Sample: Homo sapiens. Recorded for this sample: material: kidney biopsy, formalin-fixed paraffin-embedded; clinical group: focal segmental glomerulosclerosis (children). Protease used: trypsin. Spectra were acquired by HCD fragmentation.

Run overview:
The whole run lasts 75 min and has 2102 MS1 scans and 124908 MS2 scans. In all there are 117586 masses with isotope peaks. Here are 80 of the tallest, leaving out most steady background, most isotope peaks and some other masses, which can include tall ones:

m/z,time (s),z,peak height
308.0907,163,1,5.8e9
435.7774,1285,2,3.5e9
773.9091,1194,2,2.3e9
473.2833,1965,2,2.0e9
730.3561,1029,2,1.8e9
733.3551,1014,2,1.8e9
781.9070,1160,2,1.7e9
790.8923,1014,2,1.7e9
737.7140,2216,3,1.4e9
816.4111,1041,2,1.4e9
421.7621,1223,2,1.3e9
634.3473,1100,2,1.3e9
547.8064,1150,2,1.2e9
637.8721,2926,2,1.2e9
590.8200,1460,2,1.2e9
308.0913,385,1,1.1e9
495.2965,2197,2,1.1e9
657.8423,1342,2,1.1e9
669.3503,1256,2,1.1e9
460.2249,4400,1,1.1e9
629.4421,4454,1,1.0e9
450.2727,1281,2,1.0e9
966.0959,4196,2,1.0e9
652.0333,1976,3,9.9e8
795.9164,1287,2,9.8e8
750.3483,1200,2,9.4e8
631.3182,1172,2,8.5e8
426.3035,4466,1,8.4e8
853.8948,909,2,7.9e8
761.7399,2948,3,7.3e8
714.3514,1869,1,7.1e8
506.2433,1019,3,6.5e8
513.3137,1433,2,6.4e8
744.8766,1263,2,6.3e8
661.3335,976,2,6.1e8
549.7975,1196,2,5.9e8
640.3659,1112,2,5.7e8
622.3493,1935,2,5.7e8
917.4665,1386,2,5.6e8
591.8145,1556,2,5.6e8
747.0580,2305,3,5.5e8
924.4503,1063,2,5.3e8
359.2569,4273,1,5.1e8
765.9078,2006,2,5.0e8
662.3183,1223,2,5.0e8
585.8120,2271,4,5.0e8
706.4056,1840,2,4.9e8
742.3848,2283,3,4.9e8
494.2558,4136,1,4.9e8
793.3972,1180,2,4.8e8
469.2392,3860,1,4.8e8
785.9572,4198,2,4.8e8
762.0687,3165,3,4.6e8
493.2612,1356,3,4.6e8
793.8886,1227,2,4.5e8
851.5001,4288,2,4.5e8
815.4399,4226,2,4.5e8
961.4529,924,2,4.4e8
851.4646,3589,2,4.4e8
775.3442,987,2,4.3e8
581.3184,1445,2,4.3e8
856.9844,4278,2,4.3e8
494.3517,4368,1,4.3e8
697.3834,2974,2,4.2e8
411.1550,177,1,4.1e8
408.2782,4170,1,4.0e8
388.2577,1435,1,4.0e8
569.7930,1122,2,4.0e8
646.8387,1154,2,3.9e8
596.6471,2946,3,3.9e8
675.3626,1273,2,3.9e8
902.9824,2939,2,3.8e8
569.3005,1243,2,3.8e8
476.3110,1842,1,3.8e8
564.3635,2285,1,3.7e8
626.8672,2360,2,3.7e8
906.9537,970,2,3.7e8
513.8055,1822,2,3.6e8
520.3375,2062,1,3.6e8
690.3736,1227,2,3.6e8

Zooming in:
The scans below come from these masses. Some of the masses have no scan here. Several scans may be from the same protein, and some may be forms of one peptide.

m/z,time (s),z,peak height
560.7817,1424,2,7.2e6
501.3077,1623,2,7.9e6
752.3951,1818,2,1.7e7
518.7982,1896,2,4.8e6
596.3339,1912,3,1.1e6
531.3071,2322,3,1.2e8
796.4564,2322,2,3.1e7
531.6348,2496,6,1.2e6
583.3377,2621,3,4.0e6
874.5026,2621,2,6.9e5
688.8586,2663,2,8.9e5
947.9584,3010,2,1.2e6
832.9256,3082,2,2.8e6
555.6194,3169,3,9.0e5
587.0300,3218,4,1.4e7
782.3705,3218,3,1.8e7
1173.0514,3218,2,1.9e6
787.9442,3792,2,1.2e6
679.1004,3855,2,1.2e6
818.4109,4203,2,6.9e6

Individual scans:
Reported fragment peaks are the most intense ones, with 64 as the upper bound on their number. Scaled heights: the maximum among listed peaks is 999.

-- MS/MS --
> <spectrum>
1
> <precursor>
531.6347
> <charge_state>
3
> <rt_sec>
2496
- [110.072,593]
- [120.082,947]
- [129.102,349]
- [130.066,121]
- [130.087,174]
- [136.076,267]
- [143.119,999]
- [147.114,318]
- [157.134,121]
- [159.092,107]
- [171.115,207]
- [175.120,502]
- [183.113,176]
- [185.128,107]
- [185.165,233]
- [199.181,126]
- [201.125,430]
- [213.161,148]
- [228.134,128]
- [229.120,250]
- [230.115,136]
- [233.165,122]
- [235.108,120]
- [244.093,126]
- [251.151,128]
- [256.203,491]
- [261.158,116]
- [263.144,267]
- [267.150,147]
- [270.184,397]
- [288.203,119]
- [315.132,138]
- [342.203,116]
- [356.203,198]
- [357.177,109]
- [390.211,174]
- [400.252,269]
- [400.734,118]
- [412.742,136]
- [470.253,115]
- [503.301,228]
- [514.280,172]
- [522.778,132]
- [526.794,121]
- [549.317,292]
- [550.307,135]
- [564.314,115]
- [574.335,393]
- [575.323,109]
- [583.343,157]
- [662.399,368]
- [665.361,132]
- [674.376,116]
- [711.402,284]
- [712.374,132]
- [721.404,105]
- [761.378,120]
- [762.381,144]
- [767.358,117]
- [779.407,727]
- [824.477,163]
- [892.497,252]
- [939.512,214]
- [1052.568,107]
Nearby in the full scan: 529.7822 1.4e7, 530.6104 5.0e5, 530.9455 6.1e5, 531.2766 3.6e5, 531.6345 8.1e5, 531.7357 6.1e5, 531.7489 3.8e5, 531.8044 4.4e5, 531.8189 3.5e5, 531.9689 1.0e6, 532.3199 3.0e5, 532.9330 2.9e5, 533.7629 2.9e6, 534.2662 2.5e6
Top hit: LN(+0.98)QALLDLHALGSAR, probability 95%
From: Ferritin light chain (FTL, P02792)
Fragment ions:
Imm-H 110.072
y1 175.120
a2 201.125
b2 229.120
internal N(+0.98)QA 315.132
internal LLD 342.203
y7²⁺ 356.203
b3 357.177
y4 390.211
y8²⁺ 412.742
y9²⁺ 470.253
y5 503.301
y10²⁺ 526.794
y6 574.335
y11²⁺ 583.343
b13-H2O²⁺ 665.361
b13²⁺ 674.376
y7 711.402
y8 824.477
y9 939.512
y10 1052.568

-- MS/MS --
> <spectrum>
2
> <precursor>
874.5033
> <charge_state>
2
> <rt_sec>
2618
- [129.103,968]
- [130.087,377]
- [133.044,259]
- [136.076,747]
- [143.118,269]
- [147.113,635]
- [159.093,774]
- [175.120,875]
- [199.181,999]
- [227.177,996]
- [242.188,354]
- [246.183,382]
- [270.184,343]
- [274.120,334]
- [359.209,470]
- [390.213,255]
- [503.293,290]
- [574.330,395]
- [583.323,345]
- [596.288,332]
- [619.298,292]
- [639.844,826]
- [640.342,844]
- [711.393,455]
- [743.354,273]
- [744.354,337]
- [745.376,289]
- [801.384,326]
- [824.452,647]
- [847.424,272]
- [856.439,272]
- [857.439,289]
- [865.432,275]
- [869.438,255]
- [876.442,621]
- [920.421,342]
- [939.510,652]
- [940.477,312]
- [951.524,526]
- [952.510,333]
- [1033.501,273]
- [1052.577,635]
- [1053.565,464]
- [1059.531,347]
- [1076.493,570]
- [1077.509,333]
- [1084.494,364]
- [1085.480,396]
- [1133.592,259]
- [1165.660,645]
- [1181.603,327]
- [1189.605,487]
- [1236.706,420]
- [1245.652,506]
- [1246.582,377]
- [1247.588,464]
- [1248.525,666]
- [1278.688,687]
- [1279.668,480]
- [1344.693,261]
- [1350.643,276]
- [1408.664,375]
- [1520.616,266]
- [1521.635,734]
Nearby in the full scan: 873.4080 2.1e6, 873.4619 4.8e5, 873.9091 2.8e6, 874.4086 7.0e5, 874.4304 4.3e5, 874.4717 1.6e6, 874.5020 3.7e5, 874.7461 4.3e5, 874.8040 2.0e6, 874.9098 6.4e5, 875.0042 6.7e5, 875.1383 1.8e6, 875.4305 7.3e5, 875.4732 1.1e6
Relative to scan 1, this peptide measures about 155.11 Da heavier. Shared peaks include that scan's y1, y4, y5, y6, y7, y9 and y10.
Top hit: K(+27.99)LNQALLDLHALGSAR, probability 75%
From: Ferritin light chain (FTL, P02792), if the peptide is right
Fragment ions:
a1 129.103
y1 175.120
a2 242.188
b2 270.184
y4 390.213
y5 503.293
y6 574.330
b5 583.323
y7 711.393
y9 939.510
y10 1052.577
y11 1165.660
y12 1236.706

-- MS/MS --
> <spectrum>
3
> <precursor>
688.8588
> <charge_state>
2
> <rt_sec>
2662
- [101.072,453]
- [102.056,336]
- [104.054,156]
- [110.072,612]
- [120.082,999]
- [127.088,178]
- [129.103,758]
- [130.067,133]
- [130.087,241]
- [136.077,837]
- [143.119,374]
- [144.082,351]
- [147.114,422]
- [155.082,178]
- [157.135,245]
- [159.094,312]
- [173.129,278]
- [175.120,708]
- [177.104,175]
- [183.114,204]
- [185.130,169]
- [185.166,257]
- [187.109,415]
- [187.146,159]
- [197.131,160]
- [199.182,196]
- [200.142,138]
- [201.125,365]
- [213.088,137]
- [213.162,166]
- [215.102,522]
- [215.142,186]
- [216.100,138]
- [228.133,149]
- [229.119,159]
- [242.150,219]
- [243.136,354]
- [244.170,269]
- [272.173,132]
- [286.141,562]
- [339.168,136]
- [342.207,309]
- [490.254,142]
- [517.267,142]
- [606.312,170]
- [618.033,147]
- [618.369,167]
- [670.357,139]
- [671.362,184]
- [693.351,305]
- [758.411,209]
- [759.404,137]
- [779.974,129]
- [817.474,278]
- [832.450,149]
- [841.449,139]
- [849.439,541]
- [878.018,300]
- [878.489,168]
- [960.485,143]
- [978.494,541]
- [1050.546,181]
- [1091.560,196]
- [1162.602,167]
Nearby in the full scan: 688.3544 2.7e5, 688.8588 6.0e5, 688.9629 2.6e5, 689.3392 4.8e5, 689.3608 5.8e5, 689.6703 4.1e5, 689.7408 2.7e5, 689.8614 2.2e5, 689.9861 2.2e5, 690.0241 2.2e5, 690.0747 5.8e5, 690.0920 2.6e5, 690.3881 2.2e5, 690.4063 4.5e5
Top hit: DVALEGVSHFFR, probability 99%
From: Ferritin light chain (FTL, P02792)
Fragment ions:
Imm-E 102.056
Imm-H 110.072
Imm-F 120.082
y1 175.120
a2 187.109
b2 215.102
b3 286.141
y4 606.312
y5 693.351
y7 849.439
y8-H2O 960.485
y8 978.494
y9 1091.560
y10 1162.602

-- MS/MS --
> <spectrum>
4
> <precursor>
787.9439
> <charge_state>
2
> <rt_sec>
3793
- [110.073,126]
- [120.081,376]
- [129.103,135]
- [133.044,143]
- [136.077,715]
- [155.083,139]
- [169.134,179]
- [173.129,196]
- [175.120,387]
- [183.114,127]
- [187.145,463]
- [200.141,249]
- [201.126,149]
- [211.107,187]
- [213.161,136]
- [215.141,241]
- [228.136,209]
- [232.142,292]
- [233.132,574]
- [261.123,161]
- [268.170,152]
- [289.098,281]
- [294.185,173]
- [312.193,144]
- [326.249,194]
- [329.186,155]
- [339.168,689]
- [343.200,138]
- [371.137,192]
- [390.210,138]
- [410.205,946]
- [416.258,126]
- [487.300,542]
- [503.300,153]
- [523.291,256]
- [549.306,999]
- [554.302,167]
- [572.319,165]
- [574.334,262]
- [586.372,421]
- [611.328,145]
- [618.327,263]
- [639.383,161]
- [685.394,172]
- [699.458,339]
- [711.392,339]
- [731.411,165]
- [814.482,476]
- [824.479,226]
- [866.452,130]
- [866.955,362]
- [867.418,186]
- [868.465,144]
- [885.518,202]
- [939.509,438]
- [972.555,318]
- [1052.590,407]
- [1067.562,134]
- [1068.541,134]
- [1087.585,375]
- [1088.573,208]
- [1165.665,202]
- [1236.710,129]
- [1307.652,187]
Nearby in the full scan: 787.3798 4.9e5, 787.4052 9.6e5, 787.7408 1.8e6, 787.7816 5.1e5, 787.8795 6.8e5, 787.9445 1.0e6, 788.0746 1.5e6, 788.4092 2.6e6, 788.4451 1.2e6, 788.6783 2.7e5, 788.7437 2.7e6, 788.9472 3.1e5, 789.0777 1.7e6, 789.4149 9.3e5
Compared with scan 1, the neutral mass is about 18.01 Da lighter. Recurring here: scan 1's y1, y4, y5, y6, y7, y8, y9 and y10. Shifted by that mass: scan 1's b3 to 339.168.
Top hit: LNQ(-17.03)ALLDLHALGSAR, probability 55%; or LN(-17.03)QALLDLHALGSAR, probability 15%
From: Ferritin light chain (FTL, P02792), if the peptide is right
Fragment ions for the leading candidate:
Imm-H 110.073
y1 175.120
a2 200.141
b2-NH3 211.107
b2 228.136
internal ALGS 329.186
b3 339.168
y4 390.210
b4 410.205
y5 503.300
b5 523.291
y6 574.334
y7 711.392
y8 824.479
y9 939.509
y10 1052.590
y11 1165.665
y12 1236.710

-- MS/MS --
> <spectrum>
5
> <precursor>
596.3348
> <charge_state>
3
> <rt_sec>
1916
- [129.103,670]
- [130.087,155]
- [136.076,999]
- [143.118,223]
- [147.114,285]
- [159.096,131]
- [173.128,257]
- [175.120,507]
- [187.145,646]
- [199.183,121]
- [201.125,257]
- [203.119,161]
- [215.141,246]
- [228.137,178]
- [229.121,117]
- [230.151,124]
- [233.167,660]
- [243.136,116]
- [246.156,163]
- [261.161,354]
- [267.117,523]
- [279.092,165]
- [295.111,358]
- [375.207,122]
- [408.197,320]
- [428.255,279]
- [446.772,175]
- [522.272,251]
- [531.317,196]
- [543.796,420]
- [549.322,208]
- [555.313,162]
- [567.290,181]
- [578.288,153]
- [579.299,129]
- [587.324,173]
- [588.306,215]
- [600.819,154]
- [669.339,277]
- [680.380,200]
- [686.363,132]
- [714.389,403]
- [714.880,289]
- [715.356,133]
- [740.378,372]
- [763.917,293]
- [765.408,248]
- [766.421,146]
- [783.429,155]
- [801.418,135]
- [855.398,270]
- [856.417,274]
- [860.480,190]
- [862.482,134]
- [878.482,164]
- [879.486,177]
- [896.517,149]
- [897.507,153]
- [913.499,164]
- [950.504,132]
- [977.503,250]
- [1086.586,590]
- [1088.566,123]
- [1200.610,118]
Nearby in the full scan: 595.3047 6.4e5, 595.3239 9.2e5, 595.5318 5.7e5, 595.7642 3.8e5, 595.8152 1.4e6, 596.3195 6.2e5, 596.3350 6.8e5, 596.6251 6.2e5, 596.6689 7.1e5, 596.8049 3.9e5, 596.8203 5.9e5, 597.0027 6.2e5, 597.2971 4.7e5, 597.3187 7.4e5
Top hit: IFVGGLNPEATEEK(+14.02)IR, probability 25%; or IFVGGLNPEATE(+14.02)EKIR, probability 5%; or IFVGGLNPEATEE(+14.02)KIR, probability 5%
From: Isoform 2 of Heterogeneous nuclear ribonucleoprotein A/B (HNRNPAB, Q99729-2) (or a close relative), if the peptide is right
Fragment ions for the leading candidate:
y1 175.120
internal GGL 228.137
a2 233.167
b2 261.161
y9²⁺ 543.796
y10²⁺ 600.819
y13²⁺ 714.389
y14²⁺ 763.917
y7 860.480
y9 1086.586

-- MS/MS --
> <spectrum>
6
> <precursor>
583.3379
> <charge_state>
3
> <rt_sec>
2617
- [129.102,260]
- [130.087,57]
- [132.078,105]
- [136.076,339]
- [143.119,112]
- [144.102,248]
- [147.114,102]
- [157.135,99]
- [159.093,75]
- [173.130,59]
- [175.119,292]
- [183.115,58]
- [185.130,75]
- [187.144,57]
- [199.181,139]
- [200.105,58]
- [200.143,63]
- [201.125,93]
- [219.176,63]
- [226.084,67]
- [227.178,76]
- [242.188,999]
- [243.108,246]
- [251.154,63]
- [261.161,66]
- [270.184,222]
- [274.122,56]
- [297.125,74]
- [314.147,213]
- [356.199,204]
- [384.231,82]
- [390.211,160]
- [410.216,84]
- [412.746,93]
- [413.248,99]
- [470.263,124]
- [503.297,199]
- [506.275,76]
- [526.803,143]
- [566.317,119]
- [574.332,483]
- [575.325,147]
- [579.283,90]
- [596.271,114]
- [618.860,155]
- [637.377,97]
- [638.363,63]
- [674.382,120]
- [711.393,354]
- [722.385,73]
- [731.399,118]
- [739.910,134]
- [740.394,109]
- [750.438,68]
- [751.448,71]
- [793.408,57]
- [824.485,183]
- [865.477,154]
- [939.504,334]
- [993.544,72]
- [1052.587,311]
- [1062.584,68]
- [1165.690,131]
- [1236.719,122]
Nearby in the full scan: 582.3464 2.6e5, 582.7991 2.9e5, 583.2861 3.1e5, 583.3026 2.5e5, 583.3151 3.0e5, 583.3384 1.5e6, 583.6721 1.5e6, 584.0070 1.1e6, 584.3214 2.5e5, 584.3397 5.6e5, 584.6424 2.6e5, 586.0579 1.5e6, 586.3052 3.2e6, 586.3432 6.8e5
Against scan 1, this peptide measures about 155.11 Da heavier. The peaks in common include scan 1's y7, y7²⁺, y8, y8²⁺, y9, y9²⁺, y10 and y10²⁺. Moved by the same mass: scan 1's b2 to 384.231 (b3 here).
Top hit: K(+27.99)LNQALLDLHALGSAR, probability 90%
From: Ferritin light chain (FTL, P02792)
Fragment ions:
a1 129.102
internal AL-CO 157.135
y1 175.119
internal AL 185.130
internal LL-CO 199.181
internal QA 200.105
internal LL 227.178
a2 242.188
internal NQ 243.108
internal LH 251.154
b2 270.184
internal NQA 314.147
y7²⁺ 356.199
b3 384.231
y4 390.211
y8²⁺ 412.746
y9²⁺ 470.263
y5 503.297
y10²⁺ 526.803
y6 574.332
y12²⁺ 618.860
y13-NH3²⁺ 674.382
y7 711.393
y14-NH3²⁺ 731.399
y14²⁺ 739.910
y8 824.485
y9 939.504
y10 1052.587
y11 1165.690
y12 1236.719

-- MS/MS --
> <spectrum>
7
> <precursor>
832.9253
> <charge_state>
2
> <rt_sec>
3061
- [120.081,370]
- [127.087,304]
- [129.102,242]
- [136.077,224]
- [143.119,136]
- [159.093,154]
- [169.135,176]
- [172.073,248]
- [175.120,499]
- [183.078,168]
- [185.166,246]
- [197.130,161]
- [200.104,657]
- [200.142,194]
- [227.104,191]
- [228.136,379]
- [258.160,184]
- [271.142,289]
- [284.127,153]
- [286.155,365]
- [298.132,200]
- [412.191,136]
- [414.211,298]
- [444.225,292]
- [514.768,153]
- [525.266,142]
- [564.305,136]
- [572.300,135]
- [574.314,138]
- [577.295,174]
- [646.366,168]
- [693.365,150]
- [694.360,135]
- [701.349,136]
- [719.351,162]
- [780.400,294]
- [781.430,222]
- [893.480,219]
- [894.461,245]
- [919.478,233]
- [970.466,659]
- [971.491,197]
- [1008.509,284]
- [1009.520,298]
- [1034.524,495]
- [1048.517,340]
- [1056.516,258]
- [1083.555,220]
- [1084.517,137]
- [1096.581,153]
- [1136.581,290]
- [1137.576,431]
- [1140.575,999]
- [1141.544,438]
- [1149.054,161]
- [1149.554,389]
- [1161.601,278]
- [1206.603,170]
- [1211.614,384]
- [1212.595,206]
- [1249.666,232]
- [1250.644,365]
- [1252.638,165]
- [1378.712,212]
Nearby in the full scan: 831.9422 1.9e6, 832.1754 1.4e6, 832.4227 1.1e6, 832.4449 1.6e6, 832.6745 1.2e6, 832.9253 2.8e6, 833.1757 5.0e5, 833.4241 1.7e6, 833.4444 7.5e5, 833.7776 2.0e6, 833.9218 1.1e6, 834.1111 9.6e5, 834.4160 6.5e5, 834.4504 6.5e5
Top hit: LGGPEAGLGE(+57.02)YLFER, probability 35%; or LGGPEAGLGEYLFE(+57.02)R, probability 35%
From: Ferritin light chain (FTL, P02792), if the peptide is right
Fragment ions for the leading candidate:
Imm-F 120.081
Imm-Y 136.077
a2 143.119
y1 175.120
a3 200.142
b3 228.136
internal GPE 284.127
y2-H2O 286.155
b6 525.266
y4 564.305
y12²⁺ 719.351
y7 970.466
y8 1083.555
y9 1140.575
y10 1211.614

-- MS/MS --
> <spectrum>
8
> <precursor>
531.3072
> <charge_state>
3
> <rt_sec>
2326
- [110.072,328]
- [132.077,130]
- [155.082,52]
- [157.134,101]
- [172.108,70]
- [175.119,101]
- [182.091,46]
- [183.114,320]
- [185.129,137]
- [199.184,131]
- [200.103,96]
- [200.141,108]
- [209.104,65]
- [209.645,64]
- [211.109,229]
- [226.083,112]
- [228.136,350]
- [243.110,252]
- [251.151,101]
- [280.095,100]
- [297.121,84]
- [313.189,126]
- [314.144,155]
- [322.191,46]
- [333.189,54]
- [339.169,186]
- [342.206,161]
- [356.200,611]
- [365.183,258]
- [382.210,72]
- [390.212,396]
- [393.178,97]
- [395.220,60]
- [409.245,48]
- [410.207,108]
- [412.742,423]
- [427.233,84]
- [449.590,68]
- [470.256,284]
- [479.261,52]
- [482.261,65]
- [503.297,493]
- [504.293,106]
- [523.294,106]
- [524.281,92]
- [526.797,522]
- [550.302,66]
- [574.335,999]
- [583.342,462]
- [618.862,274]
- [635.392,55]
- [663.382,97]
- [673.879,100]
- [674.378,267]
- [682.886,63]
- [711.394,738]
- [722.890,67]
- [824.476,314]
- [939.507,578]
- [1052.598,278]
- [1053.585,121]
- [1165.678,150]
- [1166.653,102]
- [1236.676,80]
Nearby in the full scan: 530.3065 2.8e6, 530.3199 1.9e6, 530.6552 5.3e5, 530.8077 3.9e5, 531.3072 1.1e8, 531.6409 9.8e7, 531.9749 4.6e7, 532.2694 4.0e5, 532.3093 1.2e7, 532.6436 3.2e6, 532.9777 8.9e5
Against scan 1, the neutral mass is about 0.98 Da lighter. The peaks in common include that scan's y6, y7, y8, y8²⁺, y9, y9²⁺, y10²⁺ and y11²⁺. Shifted by that mass, divided by the ion's charge: scan 1's b2 to 228.136, b3 to 356.200, b13²⁺ to 673.879.
Top hit: LNQALLDLHALGSAR, probability 99%
From: Ferritin light chain (FTL, P02792)
Fragment ions:
Imm-H 110.072
internal AL-CO 157.134
internal QA-CO 172.108
y1 175.119
internal AL 185.129
internal QA 200.103
a2 200.141
internal HA 209.104
b2-NH3 211.109
b2 228.136
internal NQ 243.110
internal LH 251.151
internal QAL 313.189
internal LHA 322.191
y3 333.189
b3-NH3 339.169
internal LLD 342.206
b3 356.200
y4 390.212
b4-NH3 410.207
y8²⁺ 412.742
b4 427.233
y9²⁺ 470.256
internal LDLH 479.261
y5 503.297
b5-NH3 523.294
y10²⁺ 526.797
y6 574.335
y11²⁺ 583.342
y12²⁺ 618.862
b6-H2O 635.392
b13²⁺ 673.879
y13-NH3²⁺ 674.378
y13²⁺ 682.886
y7 711.394
y8 824.476
y9 939.507
y10 1052.598
y11 1165.678

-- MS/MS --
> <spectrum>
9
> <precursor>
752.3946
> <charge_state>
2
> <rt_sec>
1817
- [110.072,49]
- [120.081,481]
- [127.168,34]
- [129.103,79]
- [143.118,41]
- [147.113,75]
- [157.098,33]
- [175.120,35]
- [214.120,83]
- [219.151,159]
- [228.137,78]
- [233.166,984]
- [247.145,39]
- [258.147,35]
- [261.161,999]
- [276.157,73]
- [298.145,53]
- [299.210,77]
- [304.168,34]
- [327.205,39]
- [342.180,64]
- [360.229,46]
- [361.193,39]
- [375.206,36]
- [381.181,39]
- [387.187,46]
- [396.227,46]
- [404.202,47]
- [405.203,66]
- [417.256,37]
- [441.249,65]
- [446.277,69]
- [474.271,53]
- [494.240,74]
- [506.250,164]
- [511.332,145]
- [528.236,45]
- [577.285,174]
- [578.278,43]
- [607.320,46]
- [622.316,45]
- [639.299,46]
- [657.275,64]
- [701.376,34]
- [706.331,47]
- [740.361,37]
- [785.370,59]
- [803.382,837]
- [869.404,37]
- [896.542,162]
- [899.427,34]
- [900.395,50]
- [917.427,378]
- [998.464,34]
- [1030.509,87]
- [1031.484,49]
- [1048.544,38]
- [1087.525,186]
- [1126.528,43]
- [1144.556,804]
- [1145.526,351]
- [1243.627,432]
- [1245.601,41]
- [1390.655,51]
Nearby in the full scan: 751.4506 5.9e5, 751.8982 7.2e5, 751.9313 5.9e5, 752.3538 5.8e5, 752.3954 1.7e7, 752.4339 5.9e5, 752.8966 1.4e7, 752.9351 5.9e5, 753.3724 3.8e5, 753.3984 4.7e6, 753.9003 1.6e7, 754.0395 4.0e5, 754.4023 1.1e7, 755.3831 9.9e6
Top hit: IFVGGLNPEATEEK, probability 99%
From: Isoform 2 of Heterogeneous nuclear ribonucleoprotein A/B (HNRNPAB, Q99729-2) (or a close relative)
Fragment ions:
Imm-F 120.081
y1-H2O 129.103
y1 147.113
internal VG 157.098
internal VGG 214.120
internal FV-CO 219.151
internal LN 228.137
a2 233.166
internal FV 247.145
y2-H2O 258.147
b2 261.161
y2 276.157
internal FVG 304.168
internal VGGL 327.205
internal GGLN 342.180
b3 360.229
y3-H2O 387.187
y3 405.203
b4 417.256
a5 446.277
b5 474.271
y4 506.250
internal PEATE 528.236
y5 577.285
y12²⁺ 622.316
internal PEATEE 657.275
y6 706.331
y7-H2O 785.370
y7 803.382
y8-H2O 899.427
y8-NH3 900.395
y8 917.427
y9 1030.509
y10 1087.525
y11-H2O 1126.528
y11 1144.556
y12 1243.627

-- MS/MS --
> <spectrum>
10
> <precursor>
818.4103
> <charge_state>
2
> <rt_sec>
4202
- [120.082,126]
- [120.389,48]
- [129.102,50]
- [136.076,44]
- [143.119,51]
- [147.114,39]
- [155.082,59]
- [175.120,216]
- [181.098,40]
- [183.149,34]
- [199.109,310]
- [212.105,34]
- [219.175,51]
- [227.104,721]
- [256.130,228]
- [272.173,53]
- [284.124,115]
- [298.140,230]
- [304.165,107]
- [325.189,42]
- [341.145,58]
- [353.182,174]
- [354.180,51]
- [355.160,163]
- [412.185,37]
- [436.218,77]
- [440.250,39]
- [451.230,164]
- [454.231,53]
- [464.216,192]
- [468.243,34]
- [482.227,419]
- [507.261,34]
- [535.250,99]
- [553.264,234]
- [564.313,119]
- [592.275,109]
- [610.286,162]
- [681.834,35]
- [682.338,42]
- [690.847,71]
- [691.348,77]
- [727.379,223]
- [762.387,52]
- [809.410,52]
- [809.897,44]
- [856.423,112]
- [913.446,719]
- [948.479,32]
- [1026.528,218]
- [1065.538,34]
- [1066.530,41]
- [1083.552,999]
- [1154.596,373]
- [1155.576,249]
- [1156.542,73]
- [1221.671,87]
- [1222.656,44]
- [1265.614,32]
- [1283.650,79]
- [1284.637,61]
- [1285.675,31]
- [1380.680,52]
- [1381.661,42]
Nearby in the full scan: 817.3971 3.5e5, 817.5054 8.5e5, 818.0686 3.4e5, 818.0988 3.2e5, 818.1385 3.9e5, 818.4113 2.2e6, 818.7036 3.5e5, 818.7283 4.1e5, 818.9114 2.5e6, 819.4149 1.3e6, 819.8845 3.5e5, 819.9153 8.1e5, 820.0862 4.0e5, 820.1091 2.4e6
Top hit: (+27.99)-LGGPEAGLGEYLFER, probability 85%
From: Ferritin light chain (FTL, P02792)
Fragment ions:
Imm-F 120.082
Imm-Y 136.076
internal GP 155.082
y1 175.120
b2-H2O 181.098
b2 199.109
internal GGP 212.105
internal PE 227.104
b3 256.130
internal GPE 284.124
internal PEA 298.140
y2 304.165
a4 325.189
internal GGPE 341.145
b4 353.182
internal GPEA 355.160
y3 451.230
a5 454.231
b5-H2O 464.216
b5 482.227
b6-H2O 535.250
b6 553.264
y4 564.313
b7-H2O 592.275
b7 610.286
y12-H2O²⁺ 681.834
y12-NH3²⁺ 682.338
y12²⁺ 690.847
y12²⁺ isotope 691.348
y5 727.379
b9-H2O 762.387
precursor-H2O²⁺ 809.410
precursor-NH3²⁺ 809.897
y6 856.423
y7 913.446
y8 1026.528
y9-H2O 1065.538
y9-NH3 1066.530
y9 1083.552
y10 1154.596
y11-H2O 1265.614
y12 1380.680

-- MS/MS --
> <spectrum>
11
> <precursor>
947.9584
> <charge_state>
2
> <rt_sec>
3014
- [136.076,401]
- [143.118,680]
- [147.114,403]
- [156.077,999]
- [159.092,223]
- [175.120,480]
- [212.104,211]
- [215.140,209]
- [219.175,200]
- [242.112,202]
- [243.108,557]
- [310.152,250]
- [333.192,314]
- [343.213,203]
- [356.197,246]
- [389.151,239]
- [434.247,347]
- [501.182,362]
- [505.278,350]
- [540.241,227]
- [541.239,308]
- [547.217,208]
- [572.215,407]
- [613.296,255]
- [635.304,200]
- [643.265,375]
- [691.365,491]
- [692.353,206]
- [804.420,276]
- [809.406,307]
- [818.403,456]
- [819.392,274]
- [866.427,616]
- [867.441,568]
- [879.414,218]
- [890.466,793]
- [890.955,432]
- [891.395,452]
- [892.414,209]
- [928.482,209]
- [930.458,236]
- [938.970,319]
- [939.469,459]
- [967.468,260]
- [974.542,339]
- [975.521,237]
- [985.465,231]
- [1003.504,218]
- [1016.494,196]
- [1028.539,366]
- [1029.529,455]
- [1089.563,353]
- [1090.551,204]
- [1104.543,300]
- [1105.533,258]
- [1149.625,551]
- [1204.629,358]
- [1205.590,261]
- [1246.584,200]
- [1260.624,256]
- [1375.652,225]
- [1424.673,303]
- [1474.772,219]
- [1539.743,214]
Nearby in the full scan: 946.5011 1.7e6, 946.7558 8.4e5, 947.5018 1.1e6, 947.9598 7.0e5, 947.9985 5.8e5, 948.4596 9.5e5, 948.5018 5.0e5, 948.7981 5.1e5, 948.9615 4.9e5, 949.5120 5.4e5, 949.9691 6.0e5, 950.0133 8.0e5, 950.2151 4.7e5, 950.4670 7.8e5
Top hit: LC(+57.02)DFLETHFLDEEVK, probability 30%
From: Ferritin light chain (FTL, P02792), if the peptide is right
Fragment ions:
y1 147.114
b3 389.151
y14²⁺ 891.395
y8 1016.494
y10 1246.584

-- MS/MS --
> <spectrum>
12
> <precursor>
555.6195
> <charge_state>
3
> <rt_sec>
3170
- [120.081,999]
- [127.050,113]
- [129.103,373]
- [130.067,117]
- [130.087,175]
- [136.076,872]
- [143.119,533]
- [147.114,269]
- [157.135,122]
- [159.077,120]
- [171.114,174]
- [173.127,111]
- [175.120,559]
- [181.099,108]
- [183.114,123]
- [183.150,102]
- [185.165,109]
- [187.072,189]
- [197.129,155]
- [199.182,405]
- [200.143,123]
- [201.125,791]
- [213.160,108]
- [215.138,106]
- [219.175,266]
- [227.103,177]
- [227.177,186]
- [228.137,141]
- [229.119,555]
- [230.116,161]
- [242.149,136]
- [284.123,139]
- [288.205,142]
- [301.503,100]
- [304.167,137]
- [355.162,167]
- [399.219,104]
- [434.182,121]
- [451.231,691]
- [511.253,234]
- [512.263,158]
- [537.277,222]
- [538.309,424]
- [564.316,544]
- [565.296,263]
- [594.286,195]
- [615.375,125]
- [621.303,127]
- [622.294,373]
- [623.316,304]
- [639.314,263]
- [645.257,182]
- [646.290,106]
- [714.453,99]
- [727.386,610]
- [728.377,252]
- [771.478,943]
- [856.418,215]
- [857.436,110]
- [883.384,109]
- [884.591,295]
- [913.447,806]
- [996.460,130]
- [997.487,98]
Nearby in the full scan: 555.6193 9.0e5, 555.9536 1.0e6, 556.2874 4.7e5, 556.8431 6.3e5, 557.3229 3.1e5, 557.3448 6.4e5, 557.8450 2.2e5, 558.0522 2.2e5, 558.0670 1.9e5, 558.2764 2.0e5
Against scan 10, the neutral mass is about 29.03 Da heavier. The peaks in common include that scan's y1, y2, y3, y4, y5, y6 and y7. Moved by the same mass: scan 10's b2 to 228.137, b5 to 511.253, b7 to 639.314.
Top hit: (+57.02)-LGGPEAGLGEYLFER, probability 60%; or LGGPE(+57.02)AGLGEYLFER, probability 10%
From: Ferritin light chain (FTL, P02792), if the peptide is right
Fragment ions for the leading candidate:
Imm-F 120.081
Imm-Y 136.076
a1 143.119
internal GE-CO 159.077
b1 171.114
y1 175.120
internal GE 187.072
a2 200.143
internal PE 227.103
b2 228.137
internal AGL 242.149
y2 304.167
internal GPEA 355.162
y3 451.231
b5 511.253
y4 564.316
b7-H2O 621.303
b7 639.314
y5 727.386
y6 856.418
y7 913.447

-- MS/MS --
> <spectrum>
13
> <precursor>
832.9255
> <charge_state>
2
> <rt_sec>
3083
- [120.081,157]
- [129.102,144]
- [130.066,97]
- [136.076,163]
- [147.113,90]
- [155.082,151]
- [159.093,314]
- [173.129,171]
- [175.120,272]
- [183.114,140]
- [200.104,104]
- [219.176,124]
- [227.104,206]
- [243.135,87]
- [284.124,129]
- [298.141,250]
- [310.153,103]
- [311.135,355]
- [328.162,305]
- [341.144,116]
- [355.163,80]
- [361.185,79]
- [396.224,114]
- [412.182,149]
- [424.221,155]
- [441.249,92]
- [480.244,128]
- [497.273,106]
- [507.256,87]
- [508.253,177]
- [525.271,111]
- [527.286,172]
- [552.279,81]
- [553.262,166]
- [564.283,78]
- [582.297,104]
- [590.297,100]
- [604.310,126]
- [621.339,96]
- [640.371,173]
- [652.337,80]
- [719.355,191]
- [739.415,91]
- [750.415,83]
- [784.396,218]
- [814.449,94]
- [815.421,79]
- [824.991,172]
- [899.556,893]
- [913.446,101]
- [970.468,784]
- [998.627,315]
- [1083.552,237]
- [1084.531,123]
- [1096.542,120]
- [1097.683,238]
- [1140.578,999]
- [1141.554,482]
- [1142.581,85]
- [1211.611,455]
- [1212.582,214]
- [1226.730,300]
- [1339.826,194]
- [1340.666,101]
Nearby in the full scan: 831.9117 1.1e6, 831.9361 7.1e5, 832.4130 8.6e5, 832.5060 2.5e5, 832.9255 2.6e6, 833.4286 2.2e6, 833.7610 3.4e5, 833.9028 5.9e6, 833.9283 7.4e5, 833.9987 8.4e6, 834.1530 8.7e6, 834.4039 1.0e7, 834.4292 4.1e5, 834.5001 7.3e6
Top hit: LGGPEAGLGEYLFE(+57.02)R, probability 90%
From: Ferritin light chain (FTL, P02792)
Fragment ions:
Imm-F 120.081
Imm-Y 136.076
y1 175.120
internal GPE 284.124
internal PEA 298.141
internal GPEA 355.163
y2 361.185
a6 497.273
b6-H2O 507.256
y3 508.253
b6 525.271
b7-H2O 564.283
b7 582.297
y4-NH3 604.310
y4 621.339
y12²⁺ 719.355
y5 784.396
y6 913.446
y7 970.468
y8 1083.552
y9 1140.578
y10 1211.611
y11 1340.666

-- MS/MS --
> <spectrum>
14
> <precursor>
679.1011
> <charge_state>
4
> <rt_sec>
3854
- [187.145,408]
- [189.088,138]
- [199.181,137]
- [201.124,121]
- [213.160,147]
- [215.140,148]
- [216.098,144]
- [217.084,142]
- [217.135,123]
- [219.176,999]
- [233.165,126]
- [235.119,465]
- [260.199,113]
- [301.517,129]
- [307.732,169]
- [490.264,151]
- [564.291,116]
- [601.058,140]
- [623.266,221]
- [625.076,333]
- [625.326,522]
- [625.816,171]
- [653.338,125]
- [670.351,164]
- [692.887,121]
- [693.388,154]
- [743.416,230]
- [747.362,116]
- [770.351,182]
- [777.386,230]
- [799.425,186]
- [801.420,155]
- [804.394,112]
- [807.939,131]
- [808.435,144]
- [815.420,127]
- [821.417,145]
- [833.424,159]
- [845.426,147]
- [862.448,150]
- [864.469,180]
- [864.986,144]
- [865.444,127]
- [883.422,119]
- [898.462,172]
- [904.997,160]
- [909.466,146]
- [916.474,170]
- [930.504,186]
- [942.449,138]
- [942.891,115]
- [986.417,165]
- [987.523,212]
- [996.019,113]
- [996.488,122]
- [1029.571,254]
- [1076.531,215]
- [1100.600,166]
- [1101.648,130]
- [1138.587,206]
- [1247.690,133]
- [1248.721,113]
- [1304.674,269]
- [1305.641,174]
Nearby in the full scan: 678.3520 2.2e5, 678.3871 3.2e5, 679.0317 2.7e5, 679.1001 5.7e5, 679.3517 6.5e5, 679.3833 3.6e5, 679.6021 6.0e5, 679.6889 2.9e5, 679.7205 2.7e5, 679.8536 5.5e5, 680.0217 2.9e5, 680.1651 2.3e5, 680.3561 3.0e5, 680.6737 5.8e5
Top hit: none found

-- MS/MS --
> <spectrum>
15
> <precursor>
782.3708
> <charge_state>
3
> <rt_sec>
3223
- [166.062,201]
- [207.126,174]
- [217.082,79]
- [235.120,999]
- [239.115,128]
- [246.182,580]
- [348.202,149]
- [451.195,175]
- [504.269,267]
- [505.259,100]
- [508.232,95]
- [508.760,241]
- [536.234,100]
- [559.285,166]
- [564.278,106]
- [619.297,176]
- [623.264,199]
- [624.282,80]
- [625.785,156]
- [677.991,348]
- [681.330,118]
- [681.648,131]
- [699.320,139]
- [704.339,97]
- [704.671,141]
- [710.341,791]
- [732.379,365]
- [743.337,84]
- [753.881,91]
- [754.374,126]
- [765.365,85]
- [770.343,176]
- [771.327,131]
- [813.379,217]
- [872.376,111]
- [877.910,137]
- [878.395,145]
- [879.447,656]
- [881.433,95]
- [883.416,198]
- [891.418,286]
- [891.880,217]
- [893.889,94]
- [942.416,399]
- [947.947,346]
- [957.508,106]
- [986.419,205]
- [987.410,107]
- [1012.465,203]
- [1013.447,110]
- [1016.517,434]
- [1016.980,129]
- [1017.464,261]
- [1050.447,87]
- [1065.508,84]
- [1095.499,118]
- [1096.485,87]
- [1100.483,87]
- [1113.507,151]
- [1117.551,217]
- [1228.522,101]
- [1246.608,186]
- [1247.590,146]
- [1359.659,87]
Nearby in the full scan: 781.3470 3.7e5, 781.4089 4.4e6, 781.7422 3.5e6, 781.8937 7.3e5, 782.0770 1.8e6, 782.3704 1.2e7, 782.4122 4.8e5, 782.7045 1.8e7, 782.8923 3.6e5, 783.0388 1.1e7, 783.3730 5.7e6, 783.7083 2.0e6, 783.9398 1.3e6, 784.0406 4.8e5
Top hit: TDPHLC(+57.02)DFLETHFLDEEVK, probability 99%
From: Ferritin light chain (FTL, P02792)
Fragment ions:
b2 217.082
y2 246.182
internal PHL 348.202
b4 451.195
y4 504.269
internal PHLC(+57.02) 508.232
y8²⁺ 508.760
y9²⁺ 559.285
b5 564.278
y5 619.297
internal PHLC(+57.02)D 623.264
y16³⁺ 677.991
y17³⁺ 710.341
y6 732.379
y12²⁺ 753.881
y7 879.447
y14²⁺ 891.418
y15²⁺ 947.947
b8 986.419
y8 1016.517
b17²⁺ 1050.447
y18-H2O²⁺ 1113.507
y9 1117.551
b10 1228.522
y10 1246.608
y11 1359.659

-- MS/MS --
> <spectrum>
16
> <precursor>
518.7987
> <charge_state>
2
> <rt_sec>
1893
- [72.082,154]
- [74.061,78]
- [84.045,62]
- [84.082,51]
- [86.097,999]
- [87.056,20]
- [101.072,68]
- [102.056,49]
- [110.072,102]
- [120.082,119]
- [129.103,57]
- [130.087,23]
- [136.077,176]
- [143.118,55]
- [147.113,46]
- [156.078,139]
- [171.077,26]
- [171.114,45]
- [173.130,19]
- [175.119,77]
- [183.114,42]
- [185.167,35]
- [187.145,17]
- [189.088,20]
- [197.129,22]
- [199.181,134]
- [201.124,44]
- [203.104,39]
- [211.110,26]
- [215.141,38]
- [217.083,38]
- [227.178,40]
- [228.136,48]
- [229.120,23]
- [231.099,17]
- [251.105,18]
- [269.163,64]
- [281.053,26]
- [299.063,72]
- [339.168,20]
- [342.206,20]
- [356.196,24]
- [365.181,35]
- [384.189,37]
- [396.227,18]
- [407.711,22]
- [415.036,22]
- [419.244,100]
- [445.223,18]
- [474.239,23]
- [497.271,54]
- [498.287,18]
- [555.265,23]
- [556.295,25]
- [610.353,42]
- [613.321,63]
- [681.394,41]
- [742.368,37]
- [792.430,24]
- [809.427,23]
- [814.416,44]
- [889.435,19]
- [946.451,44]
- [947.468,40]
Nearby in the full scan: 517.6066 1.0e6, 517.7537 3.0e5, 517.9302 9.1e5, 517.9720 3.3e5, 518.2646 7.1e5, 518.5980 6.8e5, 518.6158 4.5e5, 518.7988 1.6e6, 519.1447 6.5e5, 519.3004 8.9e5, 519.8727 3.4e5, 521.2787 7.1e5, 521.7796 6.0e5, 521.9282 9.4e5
Against scan 8, this peptide measures about 555.32 Da lighter. Shared peaks include that scan's b2 and b3. Shifted by that mass: scan 8's y7 to 156.078 (y1 here), y8 to 269.163 (y2 here), y9 to 384.189 (y3 here), y10 to 497.271 (y4 here), y11 to 610.353 (y5 here).
Top hit: LNQALLDLH, probability 99%
From: Ferritin light chain (FTL, P02792)
Fragment ions:
Imm-Q-NH3 84.045
Imm-L/I 86.097
Imm-N 87.056
Imm-Q 101.072
Imm-H 110.072
y1 156.078
internal LL-CO 199.181
internal LD-CO 201.124
b2-NH3 211.110
internal LL 227.178
b2 228.136
internal LD 229.120
y2 269.163
b3-NH3 339.168
internal LLD 342.206
b3 356.196
y3 384.189
y7-H2O²⁺ 396.227
y4 497.271
y5 610.353
y6 681.394
y7-NH3 792.430

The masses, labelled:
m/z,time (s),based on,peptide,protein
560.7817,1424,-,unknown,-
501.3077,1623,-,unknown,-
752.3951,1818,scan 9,IFVGGLNPEATEEK,HNRNPAB (or a close relative)
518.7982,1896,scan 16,LNQALLDLH,FTL
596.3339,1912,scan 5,IFVGGLNPEATEEK(+14.02)IR (only a guess),"HNRNPAB (or a close relative), if the peptide is right"
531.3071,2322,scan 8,LNQALLDLHALGSAR,FTL
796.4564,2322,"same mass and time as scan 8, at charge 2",LNQALLDLHALGSAR,FTL
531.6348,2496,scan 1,LN(+0.98)QALLDLHALGSAR,FTL
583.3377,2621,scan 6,K(+27.99)LNQALLDLHALGSAR,FTL
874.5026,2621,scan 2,K(+27.99)LNQALLDLHALGSAR (uncertain),"FTL, if the peptide is right"
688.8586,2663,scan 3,DVALEGVSHFFR,FTL
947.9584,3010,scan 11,LC(+57.02)DFLETHFLDEEVK (only a guess),"FTL, if the peptide is right"
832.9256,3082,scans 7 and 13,LGGPEAGLGEYLFE(+57.02)R,FTL
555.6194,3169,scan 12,(+57.02)-LGGPEAGLGEYLFER (uncertain),"FTL, if the peptide is right"
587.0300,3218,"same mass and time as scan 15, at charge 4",TDPHLC(+57.02)DFLETHFLDEEVK,FTL
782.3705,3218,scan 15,TDPHLC(+57.02)DFLETHFLDEEVK,FTL
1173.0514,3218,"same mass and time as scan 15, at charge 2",TDPHLC(+57.02)DFLETHFLDEEVK,FTL
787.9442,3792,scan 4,LNQ(-17.03)ALLDLHALGSAR (uncertain),"FTL, if the peptide is right"
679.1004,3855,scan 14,unknown,-
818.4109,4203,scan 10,(+27.99)-LGGPEAGLGEYLFER,FTL

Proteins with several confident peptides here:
- Scans 1, 3, 6, 8, 10, 13, 15 and 16: 6 peptides of Ferritin light chain (FTL, P02792). These scans cover residues 42-53, 106-140 and 155-169 of its 175 residues. Scans 2, 4, 7, 11 and 12 may belong here too.